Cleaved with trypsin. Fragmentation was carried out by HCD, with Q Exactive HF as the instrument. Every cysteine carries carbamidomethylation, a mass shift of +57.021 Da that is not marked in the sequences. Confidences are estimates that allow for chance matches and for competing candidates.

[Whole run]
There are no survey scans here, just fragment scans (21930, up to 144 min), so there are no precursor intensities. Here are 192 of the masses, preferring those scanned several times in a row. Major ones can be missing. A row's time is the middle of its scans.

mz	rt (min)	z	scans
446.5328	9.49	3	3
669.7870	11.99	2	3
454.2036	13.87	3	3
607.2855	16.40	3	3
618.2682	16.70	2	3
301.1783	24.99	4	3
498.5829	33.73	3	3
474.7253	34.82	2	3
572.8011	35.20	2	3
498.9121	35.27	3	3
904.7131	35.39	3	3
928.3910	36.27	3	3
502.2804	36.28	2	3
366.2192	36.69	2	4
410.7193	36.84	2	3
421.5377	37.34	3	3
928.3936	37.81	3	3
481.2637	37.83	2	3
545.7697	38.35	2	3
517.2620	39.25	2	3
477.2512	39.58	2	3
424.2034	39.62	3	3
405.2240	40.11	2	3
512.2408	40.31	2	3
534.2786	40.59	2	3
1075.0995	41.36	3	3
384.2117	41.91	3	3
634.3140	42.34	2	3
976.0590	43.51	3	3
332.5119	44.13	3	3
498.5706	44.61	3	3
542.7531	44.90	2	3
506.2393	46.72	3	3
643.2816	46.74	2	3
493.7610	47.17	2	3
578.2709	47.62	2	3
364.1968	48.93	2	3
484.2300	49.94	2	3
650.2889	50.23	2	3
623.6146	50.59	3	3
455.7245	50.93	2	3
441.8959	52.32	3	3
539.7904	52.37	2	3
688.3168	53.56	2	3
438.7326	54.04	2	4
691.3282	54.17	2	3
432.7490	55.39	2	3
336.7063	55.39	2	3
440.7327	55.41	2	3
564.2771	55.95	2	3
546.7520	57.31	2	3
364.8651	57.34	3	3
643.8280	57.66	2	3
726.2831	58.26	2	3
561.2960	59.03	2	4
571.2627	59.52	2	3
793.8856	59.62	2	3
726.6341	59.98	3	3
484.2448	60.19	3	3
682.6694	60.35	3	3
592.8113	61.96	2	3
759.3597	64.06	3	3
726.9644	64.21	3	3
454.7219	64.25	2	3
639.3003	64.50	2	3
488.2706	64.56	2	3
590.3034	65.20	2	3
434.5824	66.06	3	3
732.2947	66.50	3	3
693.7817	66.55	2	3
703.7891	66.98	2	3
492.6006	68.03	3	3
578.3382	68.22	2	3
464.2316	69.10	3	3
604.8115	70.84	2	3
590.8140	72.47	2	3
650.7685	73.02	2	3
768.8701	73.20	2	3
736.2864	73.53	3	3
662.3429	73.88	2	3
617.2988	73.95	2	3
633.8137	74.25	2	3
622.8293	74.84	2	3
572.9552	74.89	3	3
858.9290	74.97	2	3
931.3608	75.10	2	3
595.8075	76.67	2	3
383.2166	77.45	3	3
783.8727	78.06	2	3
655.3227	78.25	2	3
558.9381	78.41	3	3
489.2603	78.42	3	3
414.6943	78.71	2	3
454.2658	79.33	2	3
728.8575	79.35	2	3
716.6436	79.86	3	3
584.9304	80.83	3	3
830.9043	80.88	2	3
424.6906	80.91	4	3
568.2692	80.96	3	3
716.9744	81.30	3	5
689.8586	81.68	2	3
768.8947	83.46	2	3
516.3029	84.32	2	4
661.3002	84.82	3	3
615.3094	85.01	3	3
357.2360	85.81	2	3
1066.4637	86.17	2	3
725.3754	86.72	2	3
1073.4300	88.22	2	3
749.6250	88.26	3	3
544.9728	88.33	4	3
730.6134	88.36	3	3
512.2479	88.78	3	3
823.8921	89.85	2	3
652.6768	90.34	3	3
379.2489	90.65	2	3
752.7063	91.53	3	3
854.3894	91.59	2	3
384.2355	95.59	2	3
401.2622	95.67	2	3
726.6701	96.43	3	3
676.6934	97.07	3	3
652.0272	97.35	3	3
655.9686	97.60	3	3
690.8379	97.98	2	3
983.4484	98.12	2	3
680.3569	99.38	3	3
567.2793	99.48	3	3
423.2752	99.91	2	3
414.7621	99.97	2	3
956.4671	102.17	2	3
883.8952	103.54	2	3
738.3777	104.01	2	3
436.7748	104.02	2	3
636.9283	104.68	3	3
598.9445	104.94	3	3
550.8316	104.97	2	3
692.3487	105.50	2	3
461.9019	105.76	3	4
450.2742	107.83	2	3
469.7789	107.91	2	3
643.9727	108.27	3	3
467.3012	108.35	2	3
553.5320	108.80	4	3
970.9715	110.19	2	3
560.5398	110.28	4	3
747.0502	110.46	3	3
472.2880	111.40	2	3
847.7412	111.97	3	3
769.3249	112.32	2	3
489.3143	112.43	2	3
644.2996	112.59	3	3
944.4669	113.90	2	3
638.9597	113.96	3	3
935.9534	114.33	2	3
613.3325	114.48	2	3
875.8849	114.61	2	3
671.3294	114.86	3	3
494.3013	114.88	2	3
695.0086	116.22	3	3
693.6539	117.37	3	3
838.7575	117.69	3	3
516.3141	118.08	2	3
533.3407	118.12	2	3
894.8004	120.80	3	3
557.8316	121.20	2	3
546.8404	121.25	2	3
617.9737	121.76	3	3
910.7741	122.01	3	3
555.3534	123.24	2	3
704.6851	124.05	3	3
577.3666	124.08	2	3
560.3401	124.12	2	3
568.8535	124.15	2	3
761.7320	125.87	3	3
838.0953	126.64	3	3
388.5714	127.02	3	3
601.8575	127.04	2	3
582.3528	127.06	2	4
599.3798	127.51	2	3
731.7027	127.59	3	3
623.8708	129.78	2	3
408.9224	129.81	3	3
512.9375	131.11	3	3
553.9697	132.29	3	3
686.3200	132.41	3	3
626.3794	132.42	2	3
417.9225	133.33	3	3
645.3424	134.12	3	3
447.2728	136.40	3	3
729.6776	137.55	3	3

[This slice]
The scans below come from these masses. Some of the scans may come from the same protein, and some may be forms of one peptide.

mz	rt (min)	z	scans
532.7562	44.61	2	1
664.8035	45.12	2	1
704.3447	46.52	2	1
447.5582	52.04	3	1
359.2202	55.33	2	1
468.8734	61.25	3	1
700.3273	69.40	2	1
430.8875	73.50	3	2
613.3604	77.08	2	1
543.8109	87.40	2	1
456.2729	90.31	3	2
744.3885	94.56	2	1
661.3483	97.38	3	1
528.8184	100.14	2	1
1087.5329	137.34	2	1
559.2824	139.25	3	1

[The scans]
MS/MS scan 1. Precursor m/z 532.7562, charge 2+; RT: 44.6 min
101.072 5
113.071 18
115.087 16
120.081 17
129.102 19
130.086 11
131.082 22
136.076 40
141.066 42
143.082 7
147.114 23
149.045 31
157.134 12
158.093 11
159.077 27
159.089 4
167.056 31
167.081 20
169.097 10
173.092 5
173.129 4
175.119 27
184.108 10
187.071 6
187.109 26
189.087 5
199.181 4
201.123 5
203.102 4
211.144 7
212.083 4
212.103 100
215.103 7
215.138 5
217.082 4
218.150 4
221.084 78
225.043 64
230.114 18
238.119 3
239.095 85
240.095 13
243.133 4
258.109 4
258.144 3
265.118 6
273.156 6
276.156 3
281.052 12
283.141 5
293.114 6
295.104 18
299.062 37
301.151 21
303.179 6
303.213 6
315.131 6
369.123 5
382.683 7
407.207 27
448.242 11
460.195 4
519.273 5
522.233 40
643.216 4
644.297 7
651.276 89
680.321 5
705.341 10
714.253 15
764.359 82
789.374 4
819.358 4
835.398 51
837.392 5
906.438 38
Explained peaks:
* 212.10 = b(3)-H2O
* 651.28 = y(5)
* 764.36 = y(6)
* 835.40 = y(7)
* 141.07 = b(2)-H2O
* 522.23 = y(4)
* 906.44 = y(8)
* 159.08 = b(2)
* 407.21 = y(3)
* 175.12 = y(1)
* 131.08 = a(2)
* 301.15 = b(4)
* 230.11 = b(3)
* 115.09 = AA-CO internal
* 158.09 = y(1)-NH3
* 143.08 = AA internal
* 382.68 = y(6)^2
* 273.16 = a(4)
* 189.09 = DT-CO internal
* 283.14 = b(4)-H2O
* 215.14 = LE-CO internal
* 173.09 = TA internal
* 217.08 = DT internal
* 243.13 = LE internal
Assignment: GTAALEDTMR
Confidence: 99%

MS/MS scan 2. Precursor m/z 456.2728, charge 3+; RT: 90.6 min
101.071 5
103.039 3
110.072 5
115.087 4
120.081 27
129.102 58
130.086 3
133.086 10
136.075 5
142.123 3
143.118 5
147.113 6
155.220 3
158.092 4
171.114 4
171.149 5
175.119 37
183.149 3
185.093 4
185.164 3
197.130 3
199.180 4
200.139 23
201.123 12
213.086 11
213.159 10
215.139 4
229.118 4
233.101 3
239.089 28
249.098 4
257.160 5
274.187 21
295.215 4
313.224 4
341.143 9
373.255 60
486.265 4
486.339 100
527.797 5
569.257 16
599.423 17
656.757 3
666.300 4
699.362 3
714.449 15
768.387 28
Explained peaks:
* 486.34 = y(4)
* 373.26 = y(3)
* 175.12 = y(1)
* 768.39 = b(7)
* 200.14 = b(2)
* 274.19 = y(2)
* 599.42 = y(5)
* 569.26 = PDQDI internal
* 714.45 = y(6)
* 201.12 = DI-CO internal
* 213.09 = PD internal
* 213.16 = LV internal
* 341.14 = PDQ internal
* 101.07 = Imm-Q
* 527.80 = y(9)^2
* 257.16 = y(2)-NH3
* 295.22 = b(3)-H2O
* 229.12 = DI internal
* 185.09 = PD-CO internal
* 313.22 = b(3)
* 158.09 = y(1)-NH3
* 185.16 = LV-CO internal
* 197.13 = b(4)-NH3^2
Assignment: AKLPDQDILVVR
Confidence: 99%

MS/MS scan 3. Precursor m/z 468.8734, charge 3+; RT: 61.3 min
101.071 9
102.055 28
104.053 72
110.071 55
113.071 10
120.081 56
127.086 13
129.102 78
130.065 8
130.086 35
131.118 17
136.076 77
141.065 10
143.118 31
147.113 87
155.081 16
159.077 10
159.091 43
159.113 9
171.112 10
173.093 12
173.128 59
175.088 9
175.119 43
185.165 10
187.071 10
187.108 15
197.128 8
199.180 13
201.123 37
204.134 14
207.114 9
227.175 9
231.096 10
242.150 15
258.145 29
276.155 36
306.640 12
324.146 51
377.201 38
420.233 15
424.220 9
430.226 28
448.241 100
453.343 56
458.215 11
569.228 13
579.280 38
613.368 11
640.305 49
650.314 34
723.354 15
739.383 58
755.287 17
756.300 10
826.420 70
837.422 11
Explained peaks:
* 448.24 = y(4)
* 147.11 = y(1)
* 129.10 = y(1)-H2O
* 104.05 = Imm-M
* 110.07 = Imm-H
* 324.15 = b(2)
* 159.09 = Imm-W
* 579.28 = y(5)
* 377.20 = y(3)
* 276.16 = y(2)
* 130.09 = y(1)-NH3
* 650.31 = y(6)
* 258.15 = y(2)-H2O
* 102.06 = Imm-E
* 430.23 = y(4)-H2O
* 755.29 = b(6)
* 155.08 = AT-H2O internal
* 569.23 = b(4)
* 173.09 = AT internal
* 187.07 = AD internal
* 159.08 = AD-CO internal
* 231.10 = TE internal
Assignment: WHMNADAMATEK
Confidence: 99%

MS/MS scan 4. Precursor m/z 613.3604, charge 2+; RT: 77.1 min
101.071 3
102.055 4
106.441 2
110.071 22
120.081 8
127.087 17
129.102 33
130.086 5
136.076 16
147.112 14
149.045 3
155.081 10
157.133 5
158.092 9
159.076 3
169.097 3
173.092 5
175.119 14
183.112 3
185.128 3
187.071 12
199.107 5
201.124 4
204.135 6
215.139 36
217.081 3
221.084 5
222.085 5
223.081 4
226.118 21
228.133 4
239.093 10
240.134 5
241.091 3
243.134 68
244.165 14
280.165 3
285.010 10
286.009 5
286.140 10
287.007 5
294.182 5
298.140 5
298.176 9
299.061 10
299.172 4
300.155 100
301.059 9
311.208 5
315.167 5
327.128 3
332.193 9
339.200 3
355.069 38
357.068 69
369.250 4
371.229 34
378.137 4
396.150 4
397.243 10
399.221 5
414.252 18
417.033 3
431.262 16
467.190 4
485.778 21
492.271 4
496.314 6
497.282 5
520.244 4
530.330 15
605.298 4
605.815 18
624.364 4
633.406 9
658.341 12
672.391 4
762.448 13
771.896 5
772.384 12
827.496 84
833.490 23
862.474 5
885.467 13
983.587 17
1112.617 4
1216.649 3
Explained peaks:
* 300.16 = b(3)
* 827.50 = y(8)
* 243.13 = b(2)
* 215.14 = a(2)
* 371.23 = a(4)
* 129.10 = y(1)-H2O
* 414.25 = y(8)^2
* 983.59 = y(10)
* 431.26 = y(4)
* 530.33 = y(5)
* 147.11 = y(1)
* 397.24 = VPTV internal
* 286.14 = EGV internal
* 298.18 = VPT internal
* 332.19 = y(3)
* 496.31 = PTVVV internal
* 204.14 = y(2)
* 399.22 = b(4)
* 315.17 = y(3)-NH3
* 130.09 = y(1)-NH3
* 102.06 = Imm-E
* 280.17 = VPT-H2O internal
* 101.07 = Imm-Q
Assignment: IEGVPTVVVQGK
Confidence: 99%

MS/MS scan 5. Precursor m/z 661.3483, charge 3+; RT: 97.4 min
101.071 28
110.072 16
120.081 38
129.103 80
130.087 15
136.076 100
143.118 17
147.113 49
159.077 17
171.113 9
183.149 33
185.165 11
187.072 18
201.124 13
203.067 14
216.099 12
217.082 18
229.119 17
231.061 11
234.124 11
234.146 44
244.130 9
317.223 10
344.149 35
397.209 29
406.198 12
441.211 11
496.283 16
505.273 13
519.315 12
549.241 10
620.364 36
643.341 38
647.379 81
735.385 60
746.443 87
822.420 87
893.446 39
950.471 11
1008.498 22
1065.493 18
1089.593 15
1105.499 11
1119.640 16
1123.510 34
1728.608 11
Explained peaks:
* 136.08 = Imm-Y
* 746.44 = b(6)
* 822.42 = y(8)
* 647.38 = b(5)
* 129.10 = y(1)-H2O
* 735.39 = y(7)
* 147.11 = y(1)
* 893.45 = y(9)
* 620.36 = y(6)
* 1123.51 = y(11)
* 1008.50 = y(10)
* 187.07 = DA internal
* 217.08 = DT internal
* 143.12 = AV-CO internal
* 159.08 = AS internal
* 229.12 = LD internal
* 1089.59 = b(9)
* 130.09 = y(1)-NH3
* 203.07 = SD internal
* 201.12 = y(4)-NH3^2
* 406.20 = IEY internal
* 519.32 = y(5)
* 231.06 = DD internal
* 1105.50 = y(11)-H2O
* 317.22 = y(3)
* 171.11 = AV internal
Assignment: KIEYIVLDDASDTTTAVK
Confidence: 99%

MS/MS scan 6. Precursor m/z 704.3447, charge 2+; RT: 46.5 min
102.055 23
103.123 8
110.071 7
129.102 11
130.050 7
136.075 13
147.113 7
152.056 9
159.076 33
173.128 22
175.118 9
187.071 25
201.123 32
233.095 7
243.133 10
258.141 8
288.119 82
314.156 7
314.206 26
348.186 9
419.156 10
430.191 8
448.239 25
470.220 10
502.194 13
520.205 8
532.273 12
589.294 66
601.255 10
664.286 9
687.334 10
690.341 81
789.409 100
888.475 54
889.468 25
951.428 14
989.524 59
Explained peaks:
* 789.41 = y(9)
* 288.12 = b(3)
* 690.34 = y(8)
* 589.29 = y(7)
* 989.52 = y(11)
* 888.48 = y(10)
* 159.08 = b(2)
* 201.12 = TV internal
* 187.07 = GE internal
* 102.06 = Imm-E
* 173.13 = TV-CO internal
* 502.19 = b(5)-H2O
* 532.27 = y(6)
* 129.10 = y(1)-H2O
* 601.26 = b(6)-H2O
* 419.16 = b(4)
* 348.19 = y(4)
* 520.21 = b(5)
* 233.10 = MT internal
* 147.11 = y(1)
Assignment: TGEMTVVTGPSGSGK
Confidence: 99%

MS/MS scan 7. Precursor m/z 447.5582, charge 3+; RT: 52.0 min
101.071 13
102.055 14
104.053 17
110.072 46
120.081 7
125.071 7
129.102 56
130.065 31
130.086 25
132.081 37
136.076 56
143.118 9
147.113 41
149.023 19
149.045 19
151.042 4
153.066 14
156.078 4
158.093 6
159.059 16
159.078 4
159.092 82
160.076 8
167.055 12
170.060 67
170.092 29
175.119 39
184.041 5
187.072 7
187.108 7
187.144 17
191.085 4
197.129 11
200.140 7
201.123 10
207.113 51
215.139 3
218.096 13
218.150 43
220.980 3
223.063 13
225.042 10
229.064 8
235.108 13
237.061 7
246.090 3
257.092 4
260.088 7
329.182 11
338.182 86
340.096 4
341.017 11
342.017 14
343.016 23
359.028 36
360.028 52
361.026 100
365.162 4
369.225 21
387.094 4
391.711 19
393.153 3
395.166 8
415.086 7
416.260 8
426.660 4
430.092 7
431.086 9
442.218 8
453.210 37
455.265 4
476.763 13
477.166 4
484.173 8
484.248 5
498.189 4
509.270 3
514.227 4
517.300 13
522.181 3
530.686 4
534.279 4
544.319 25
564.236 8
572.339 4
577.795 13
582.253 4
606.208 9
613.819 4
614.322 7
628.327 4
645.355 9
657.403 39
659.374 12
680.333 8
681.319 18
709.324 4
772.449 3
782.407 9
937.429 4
Explained peaks:
* 159.09 = Imm-W
* 129.10 = y(1)-H2O
* 110.07 = Imm-H
* 218.15 = y(2)
* 147.11 = y(1)
* 130.09 = y(1)-NH3
* 391.71 = y(7)^2
* 102.06 = Imm-E
* 577.80 = y(11)^2
* 476.76 = y(9)^2
* 101.07 = Imm-Q
* 517.30 = y(5)
* 329.18 = y(3)-H2O
* 201.12 = y(2)-NH3
* 645.36 = y(6)
* 782.41 = y(7)
* 260.09 = SDG internal
* 200.14 = y(2)-H2O
* 534.28 = y(10)^2
* 628.33 = y(6)-NH3
Assignment: WSDGLHQAVEAK
Confidence: 99%

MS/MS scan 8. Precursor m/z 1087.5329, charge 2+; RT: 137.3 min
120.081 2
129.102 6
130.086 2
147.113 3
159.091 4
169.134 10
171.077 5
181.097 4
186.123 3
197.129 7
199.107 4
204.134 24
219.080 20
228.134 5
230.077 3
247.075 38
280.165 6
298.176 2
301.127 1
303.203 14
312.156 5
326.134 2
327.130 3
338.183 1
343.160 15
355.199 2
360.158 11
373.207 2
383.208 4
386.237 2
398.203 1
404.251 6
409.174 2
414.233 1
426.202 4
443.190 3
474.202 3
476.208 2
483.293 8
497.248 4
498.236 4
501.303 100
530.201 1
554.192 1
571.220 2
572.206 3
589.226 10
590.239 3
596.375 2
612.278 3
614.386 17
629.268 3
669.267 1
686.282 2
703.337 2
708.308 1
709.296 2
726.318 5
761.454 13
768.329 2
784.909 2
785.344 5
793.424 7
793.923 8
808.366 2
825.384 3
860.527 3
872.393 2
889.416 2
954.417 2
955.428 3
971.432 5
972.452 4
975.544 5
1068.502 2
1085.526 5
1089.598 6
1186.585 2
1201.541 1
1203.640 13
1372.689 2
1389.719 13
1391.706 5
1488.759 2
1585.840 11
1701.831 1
Explained peaks:
* 501.30 = y(5)
* 247.08 = b(2)
* 204.13 = y(2)
* 219.08 = a(2)
* 614.39 = y(6)
* 343.16 = IND internal
* 303.20 = y(3)
* 1389.72 = y(12)
* 1203.64 = y(11)
* 761.45 = y(7)
* 360.16 = b(3)
* 1585.84 = y(14)
* 169.13 = PV-CO internal
* 589.23 = b(5)
* 483.29 = y(5)-H2O
* 793.92 = y(14)^2 isotope
* 197.13 = PV internal
* 793.42 = y(14)^2
* 129.10 = y(1)-H2O
* 280.17 = PTV-H2O internal
* 404.25 = y(4)
* 1089.60 = y(10)
* 785.34 = b(7)
* 228.13 = IN internal
* 312.16 = DPV internal
* 726.32 = PVWNND internal
* 971.43 = b(8)
* 975.54 = y(9)
* 181.10 = PT-H2O internal
* 199.11 = PT internal
* 426.20 = NDPV internal
* 159.09 = Imm-W
* 497.25 = PVWN internal
* 498.24 = DPVW internal
* 383.21 = PVW internal
* 860.53 = y(8)
* 474.20 = b(4)
* 327.13 = NDP internal
* 230.08 = ND internal
* 147.11 = y(1)
* 186.12 = y(2)-H2O
* 572.21 = b(5)-NH3
* 443.19 = NNDV internal
* 355.20 = PTVG internal
* 571.22 = b(5)-H2O
* 298.18 = PTV internal
* 768.33 = b(7)-NH3
* 1372.69 = y(12)-NH3
* 120.08 = Imm-F
* 596.38 = y(6)-H2O
* 686.28 = b(6)
* 784.91 = y(14)-NH3^2
* 130.09 = y(1)-NH3
* 386.24 = y(4)-H2O
* 530.20 = WNND internal
* 301.13 = WN internal
Assignment: DMINDPVWNNDVFLPTVGK
Confidence: 99%

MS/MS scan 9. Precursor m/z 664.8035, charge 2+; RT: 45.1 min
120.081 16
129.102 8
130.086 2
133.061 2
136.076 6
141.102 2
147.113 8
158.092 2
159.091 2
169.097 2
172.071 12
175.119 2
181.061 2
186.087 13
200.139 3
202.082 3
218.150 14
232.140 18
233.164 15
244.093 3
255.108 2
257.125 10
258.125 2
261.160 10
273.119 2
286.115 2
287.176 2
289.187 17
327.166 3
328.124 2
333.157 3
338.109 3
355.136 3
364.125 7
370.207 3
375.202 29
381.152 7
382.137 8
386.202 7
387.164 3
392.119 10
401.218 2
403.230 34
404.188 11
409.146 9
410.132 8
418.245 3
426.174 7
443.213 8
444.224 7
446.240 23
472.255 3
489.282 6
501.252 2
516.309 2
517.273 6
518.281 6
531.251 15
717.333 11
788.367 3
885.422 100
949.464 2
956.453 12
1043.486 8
Explained peaks:
* 885.42 = y(8)
* 232.14 = y(2)
* 531.25 = y(5)
* 172.07 = b(2)
* 956.45 = y(9)
* 717.33 = y(6)
* 1043.49 = y(10)
* 443.21 = y(8)^2
* 444.22 = y(4)
* 426.17 = b(5)-H2O
* 327.17 = SAPA internal
* 355.14 = b(4)-H2O
* 788.37 = y(7)
* 387.16 = NNSA internal
* 286.12 = b(3)
* 158.09 = y(1)-NH3
* 175.12 = y(1)
* 255.11 = NSA-H2O internal
* 273.12 = NSA internal
* 159.09 = Imm-W
Assignment: GNNSAPAWSPDGR
Confidence: 99%

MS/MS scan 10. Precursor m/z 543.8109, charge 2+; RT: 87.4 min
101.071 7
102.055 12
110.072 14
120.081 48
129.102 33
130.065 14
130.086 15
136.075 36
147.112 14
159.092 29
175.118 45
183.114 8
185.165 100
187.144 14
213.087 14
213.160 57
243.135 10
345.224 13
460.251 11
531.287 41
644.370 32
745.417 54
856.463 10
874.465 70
Explained peaks:
* 185.17 = a(2)
* 874.47 = y(8)
* 213.16 = b(2)
* 745.42 = y(7)
* 175.12 = y(1)
* 531.29 = y(5)
* 644.37 = y(6)
* 345.22 = y(3)
* 102.06 = Imm-E
* 460.25 = y(4)
* 243.14 = LE internal
Assignment: VLETLADAVR
Confidence: 99%

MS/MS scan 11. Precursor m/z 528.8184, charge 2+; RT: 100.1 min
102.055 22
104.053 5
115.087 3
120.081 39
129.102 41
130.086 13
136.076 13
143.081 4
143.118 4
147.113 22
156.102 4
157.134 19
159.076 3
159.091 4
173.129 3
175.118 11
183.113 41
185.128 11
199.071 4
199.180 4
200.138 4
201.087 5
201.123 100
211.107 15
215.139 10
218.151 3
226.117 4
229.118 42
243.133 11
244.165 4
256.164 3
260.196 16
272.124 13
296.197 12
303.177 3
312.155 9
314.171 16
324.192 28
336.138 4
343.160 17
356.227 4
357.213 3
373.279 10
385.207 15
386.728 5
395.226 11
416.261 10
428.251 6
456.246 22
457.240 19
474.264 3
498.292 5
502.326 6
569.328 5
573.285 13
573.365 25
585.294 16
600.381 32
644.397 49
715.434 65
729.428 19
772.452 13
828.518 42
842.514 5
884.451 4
Explained peaks:
* 201.12 = a(2)
* 715.43 = y(7)
* 644.40 = y(6)
* 229.12 = b(2)
* 828.52 = y(8)
* 129.10 = y(1)-H2O
* 324.19 = b(3)-H2O
* 573.37 = y(5)
* 102.06 = a(1)
* 147.11 = y(1)
* 157.13 = IA-CO internal
* 343.16 = AAAE internal
* 314.17 = AEL internal
* 260.20 = y(2)
* 385.21 = AAEL internal
* 211.11 = b(2)-H2O
* 130.09 = y(1)-NH3
* 272.12 = AAE internal
* 395.23 = b(4)-H2O
* 243.13 = EL internal
* 185.13 = IA internal
* 215.14 = EL-CO internal
* 373.28 = y(3)
* 502.33 = y(4)
* 201.09 = AE internal
* 143.08 = AA internal
* 115.09 = AA-CO internal
* 256.16 = IAA internal
Assignment: EVIAAAELLK
Confidence: 99%

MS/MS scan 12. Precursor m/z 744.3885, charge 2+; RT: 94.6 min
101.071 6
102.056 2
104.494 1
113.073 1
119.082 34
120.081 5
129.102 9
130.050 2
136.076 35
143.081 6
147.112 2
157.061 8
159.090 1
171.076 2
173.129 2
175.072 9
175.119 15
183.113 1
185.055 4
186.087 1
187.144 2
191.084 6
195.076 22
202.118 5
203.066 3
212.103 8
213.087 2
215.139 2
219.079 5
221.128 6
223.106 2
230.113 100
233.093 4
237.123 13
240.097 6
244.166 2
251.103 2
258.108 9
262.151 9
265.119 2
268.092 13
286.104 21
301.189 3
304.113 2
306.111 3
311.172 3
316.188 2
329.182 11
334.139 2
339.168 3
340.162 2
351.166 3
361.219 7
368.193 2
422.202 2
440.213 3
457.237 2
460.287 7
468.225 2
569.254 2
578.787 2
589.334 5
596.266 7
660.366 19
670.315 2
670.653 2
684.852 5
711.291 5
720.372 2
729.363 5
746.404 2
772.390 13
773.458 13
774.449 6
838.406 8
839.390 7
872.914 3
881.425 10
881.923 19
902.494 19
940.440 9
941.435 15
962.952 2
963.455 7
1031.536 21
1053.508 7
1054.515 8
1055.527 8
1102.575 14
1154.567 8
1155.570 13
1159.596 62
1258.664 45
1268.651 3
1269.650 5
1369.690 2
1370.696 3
Explained peaks:
* 230.11 = b(2)
* 1159.60 = y(11)
* 1258.66 = y(12)
* 1031.54 = y(9)
* 902.49 = y(8)
* 660.37 = y(6)
* 175.12 = y(1)
* 1102.58 = y(10)
* 773.46 = y(7)
* 329.18 = b(3)
* 262.15 = y(2)
* 258.11 = GAE internal
* 212.10 = b(2)-H2O
* 460.29 = y(4)
* 361.22 = y(3)
* 240.10 = GAE-H2O internal
* 101.07 = Imm-Q
* 202.12 = a(2)
* 589.33 = y(5)
* 684.85 = y(13)-H2O^2
* 1370.70 = y(13)-NH3 isotope
* 311.17 = b(3)-H2O
* 301.19 = a(3)
* 440.21 = b(5)-NH3
* 213.09 = b(2)-NH3
* 1369.69 = y(13)-NH3
* 368.19 = b(4)-H2O
* 569.25 = b(6)-NH3
* 457.24 = b(5)
* 102.06 = Imm-E
Assignment: TQVGAEEIAEVVSR
Confidence: 99%

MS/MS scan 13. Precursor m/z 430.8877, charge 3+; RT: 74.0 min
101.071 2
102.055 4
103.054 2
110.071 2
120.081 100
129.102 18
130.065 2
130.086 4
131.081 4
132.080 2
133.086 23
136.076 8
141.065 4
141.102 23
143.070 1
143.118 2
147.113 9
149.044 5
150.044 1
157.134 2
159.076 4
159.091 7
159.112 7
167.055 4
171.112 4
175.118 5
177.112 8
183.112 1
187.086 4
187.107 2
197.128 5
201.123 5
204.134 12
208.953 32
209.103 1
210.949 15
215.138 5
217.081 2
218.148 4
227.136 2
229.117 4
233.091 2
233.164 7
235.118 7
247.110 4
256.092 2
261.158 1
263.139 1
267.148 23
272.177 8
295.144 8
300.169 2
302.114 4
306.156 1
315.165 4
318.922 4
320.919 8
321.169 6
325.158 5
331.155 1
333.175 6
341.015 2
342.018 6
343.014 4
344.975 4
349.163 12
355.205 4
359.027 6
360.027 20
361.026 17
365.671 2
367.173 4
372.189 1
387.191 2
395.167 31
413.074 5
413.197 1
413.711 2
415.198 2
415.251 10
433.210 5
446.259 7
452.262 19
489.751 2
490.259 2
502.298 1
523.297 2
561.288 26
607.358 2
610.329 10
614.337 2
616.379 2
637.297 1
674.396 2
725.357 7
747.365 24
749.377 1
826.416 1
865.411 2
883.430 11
Explained peaks:
* 120.08 = Imm-F
* 267.15 = a(2)
* 452.26 = y(4)
* 129.10 = y(1)-H2O
* 883.43 = y(9)
* 610.33 = y(6)
* 147.11 = y(1)
* 295.14 = b(2)
* 725.36 = y(7)
* 201.12 = y(2)-NH3
* 433.21 = y(9)-H2O^2
* 130.09 = y(1)-NH3
* 355.21 = y(3)
* 218.15 = y(2)
* 110.07 = Imm-H
* 523.30 = y(5)
* 865.41 = y(9)-H2O
* 489.75 = y(10)-H2O^2
* 413.71 = y(8)^2
* 826.42 = y(8)
* 306.16 = APH internal
Assignment: FFLGTDSAPHAK
Confidence: 99%

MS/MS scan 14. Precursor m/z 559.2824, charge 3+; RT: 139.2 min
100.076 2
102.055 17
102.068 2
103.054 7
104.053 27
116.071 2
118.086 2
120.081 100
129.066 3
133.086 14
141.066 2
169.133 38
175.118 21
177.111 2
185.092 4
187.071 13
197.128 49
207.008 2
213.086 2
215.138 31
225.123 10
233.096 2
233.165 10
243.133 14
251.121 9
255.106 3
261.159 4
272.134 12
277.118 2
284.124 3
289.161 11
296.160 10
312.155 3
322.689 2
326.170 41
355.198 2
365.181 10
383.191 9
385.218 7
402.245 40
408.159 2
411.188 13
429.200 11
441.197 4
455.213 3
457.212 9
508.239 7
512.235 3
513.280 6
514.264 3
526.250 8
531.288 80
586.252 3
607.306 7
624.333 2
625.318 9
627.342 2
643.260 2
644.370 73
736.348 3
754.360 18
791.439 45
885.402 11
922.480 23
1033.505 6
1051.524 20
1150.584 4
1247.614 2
Explained peaks:
* 120.08 = Imm-F
* 531.29 = y(4)
* 644.37 = y(5)
* 197.13 = PV internal
* 791.44 = y(6)
* 326.17 = PVE internal
* 402.25 = y(3)
* 169.13 = PV-CO internal
* 215.14 = a(2)
* 104.05 = Imm-M
* 922.48 = y(7)
* 175.12 = y(1)
* 1051.52 = y(8)
* 754.36 = b(7)
* 102.06 = a(1)
* 243.13 = b(2)
* 411.19 = b(4)-H2O
* 187.07 = AD internal
* 272.13 = y(2)-NH3
* 289.16 = y(2)
* 885.40 = b(8)
* 429.20 = b(4)
* 225.12 = b(2)-H2O
* 296.16 = b(3)-H2O
* 233.17 = FL-CO internal
* 383.19 = ADPV internal
* 457.21 = PVEM internal
* 625.32 = b(6)
* 526.25 = b(5)
* 607.31 = b(6)-H2O
* 508.24 = b(5)-H2O
* 385.22 = y(3)-NH3
* 513.28 = y(4)-H2O
* 1033.51 = y(8)-H2O
* 261.16 = FL internal
* 1150.58 = y(9)
* 441.20 = DPVE internal
* 185.09 = DP-CO internal
* 736.35 = b(7)-H2O
* 312.16 = DPV internal
* 514.26 = y(4)-NH3
* 284.12 = ADP internal
* 408.16 = EMF internal
* 213.09 = DP internal
* 322.69 = y(5)^2
* 627.34 = y(5)-NH3
Assignment: EIADPVEMFLELNR
Confidence: 99%

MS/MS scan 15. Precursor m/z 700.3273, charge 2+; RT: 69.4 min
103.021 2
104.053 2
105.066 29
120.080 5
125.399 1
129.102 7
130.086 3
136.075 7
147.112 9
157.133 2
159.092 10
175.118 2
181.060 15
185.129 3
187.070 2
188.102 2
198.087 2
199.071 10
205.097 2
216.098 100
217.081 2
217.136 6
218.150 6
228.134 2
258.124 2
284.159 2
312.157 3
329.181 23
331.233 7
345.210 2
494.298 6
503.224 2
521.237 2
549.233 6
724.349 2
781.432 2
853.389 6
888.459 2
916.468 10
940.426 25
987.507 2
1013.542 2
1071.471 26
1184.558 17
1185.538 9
Explained peaks:
* 216.10 = b(2)
* 1071.47 = y(9)
* 940.43 = y(8)
* 329.18 = b(3)
* 1184.56 = y(10)
* 199.07 = b(2)-NH3
* 147.11 = y(1)
* 129.10 = y(1)-H2O
* 136.08 = Imm-Y
* 331.23 = y(3)
* 853.39 = y(7)
* 218.15 = y(2)
* 494.30 = y(4)
* 312.16 = b(3)-NH3
* 185.13 = LA internal
* 130.09 = y(1)-NH3
* 724.35 = y(6)
* 198.09 = b(2)-H2O
* 217.08 = SE internal
* 157.13 = LA-CO internal
* 188.10 = a(2)
* 104.05 = Imm-M
Assignment: SQIMSEDDYLAK
Confidence: 99%

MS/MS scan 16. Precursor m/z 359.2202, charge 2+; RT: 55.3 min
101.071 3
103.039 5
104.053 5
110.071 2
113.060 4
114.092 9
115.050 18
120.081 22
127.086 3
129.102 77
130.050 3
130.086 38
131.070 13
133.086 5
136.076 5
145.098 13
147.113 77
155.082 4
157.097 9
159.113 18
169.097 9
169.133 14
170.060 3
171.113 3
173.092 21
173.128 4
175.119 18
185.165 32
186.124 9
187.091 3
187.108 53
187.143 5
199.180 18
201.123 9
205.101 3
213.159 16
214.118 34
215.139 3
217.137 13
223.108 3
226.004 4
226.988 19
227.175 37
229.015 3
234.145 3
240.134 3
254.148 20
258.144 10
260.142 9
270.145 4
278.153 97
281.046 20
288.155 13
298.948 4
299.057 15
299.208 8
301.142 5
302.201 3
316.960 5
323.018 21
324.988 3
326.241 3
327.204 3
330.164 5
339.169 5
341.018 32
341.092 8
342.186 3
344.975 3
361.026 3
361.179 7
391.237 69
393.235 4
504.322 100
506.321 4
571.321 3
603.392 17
Explained peaks:
* 504.32 = y(4)
* 278.15 = y(2)
* 147.11 = y(1)
* 129.10 = y(1)-H2O
* 391.24 = y(3)
* 130.09 = y(1)-NH3
* 227.18 = IL internal
* 214.12 = b(3)
* 185.17 = VI-CO internal
* 199.18 = IL-CO internal
* 115.05 = b(2)
* 603.39 = y(5)
* 213.16 = VI internal
* 157.10 = GV internal
* 260.14 = y(2)-H2O
* 186.12 = a(3)
* 299.21 = a(4)
* 104.05 = Imm-M
* 326.24 = VIL internal
* 571.32 = b(6)
* 327.20 = b(4)
* 302.20 = y(5)^2
Assignment: GGVILMK
Confidence: 98%

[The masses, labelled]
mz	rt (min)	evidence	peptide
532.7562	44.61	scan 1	GTAALEDTMR
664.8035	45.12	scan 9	GNNSAPAWSPDGR
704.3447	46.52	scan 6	TGEMTVVTGPSGSGK
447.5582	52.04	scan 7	WSDGLHQAVEAK
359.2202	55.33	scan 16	GGVILMK
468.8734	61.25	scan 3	WHMNADAMATEK
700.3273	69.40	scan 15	SQIMSEDDYLAK
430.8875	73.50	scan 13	FFLGTDSAPHAK
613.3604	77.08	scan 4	IEGVPTVVVQGK
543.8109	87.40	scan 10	VLETLADAVR
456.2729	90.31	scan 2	AKLPDQDILVVR
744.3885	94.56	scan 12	TQVGAEEIAEVVSR
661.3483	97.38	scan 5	KIEYIVLDDASDTTTAVK
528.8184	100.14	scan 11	EVIAAAELLK
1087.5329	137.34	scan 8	DMINDPVWNNDVFLPTVGK
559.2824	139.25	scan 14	EIADPVEMFLELNR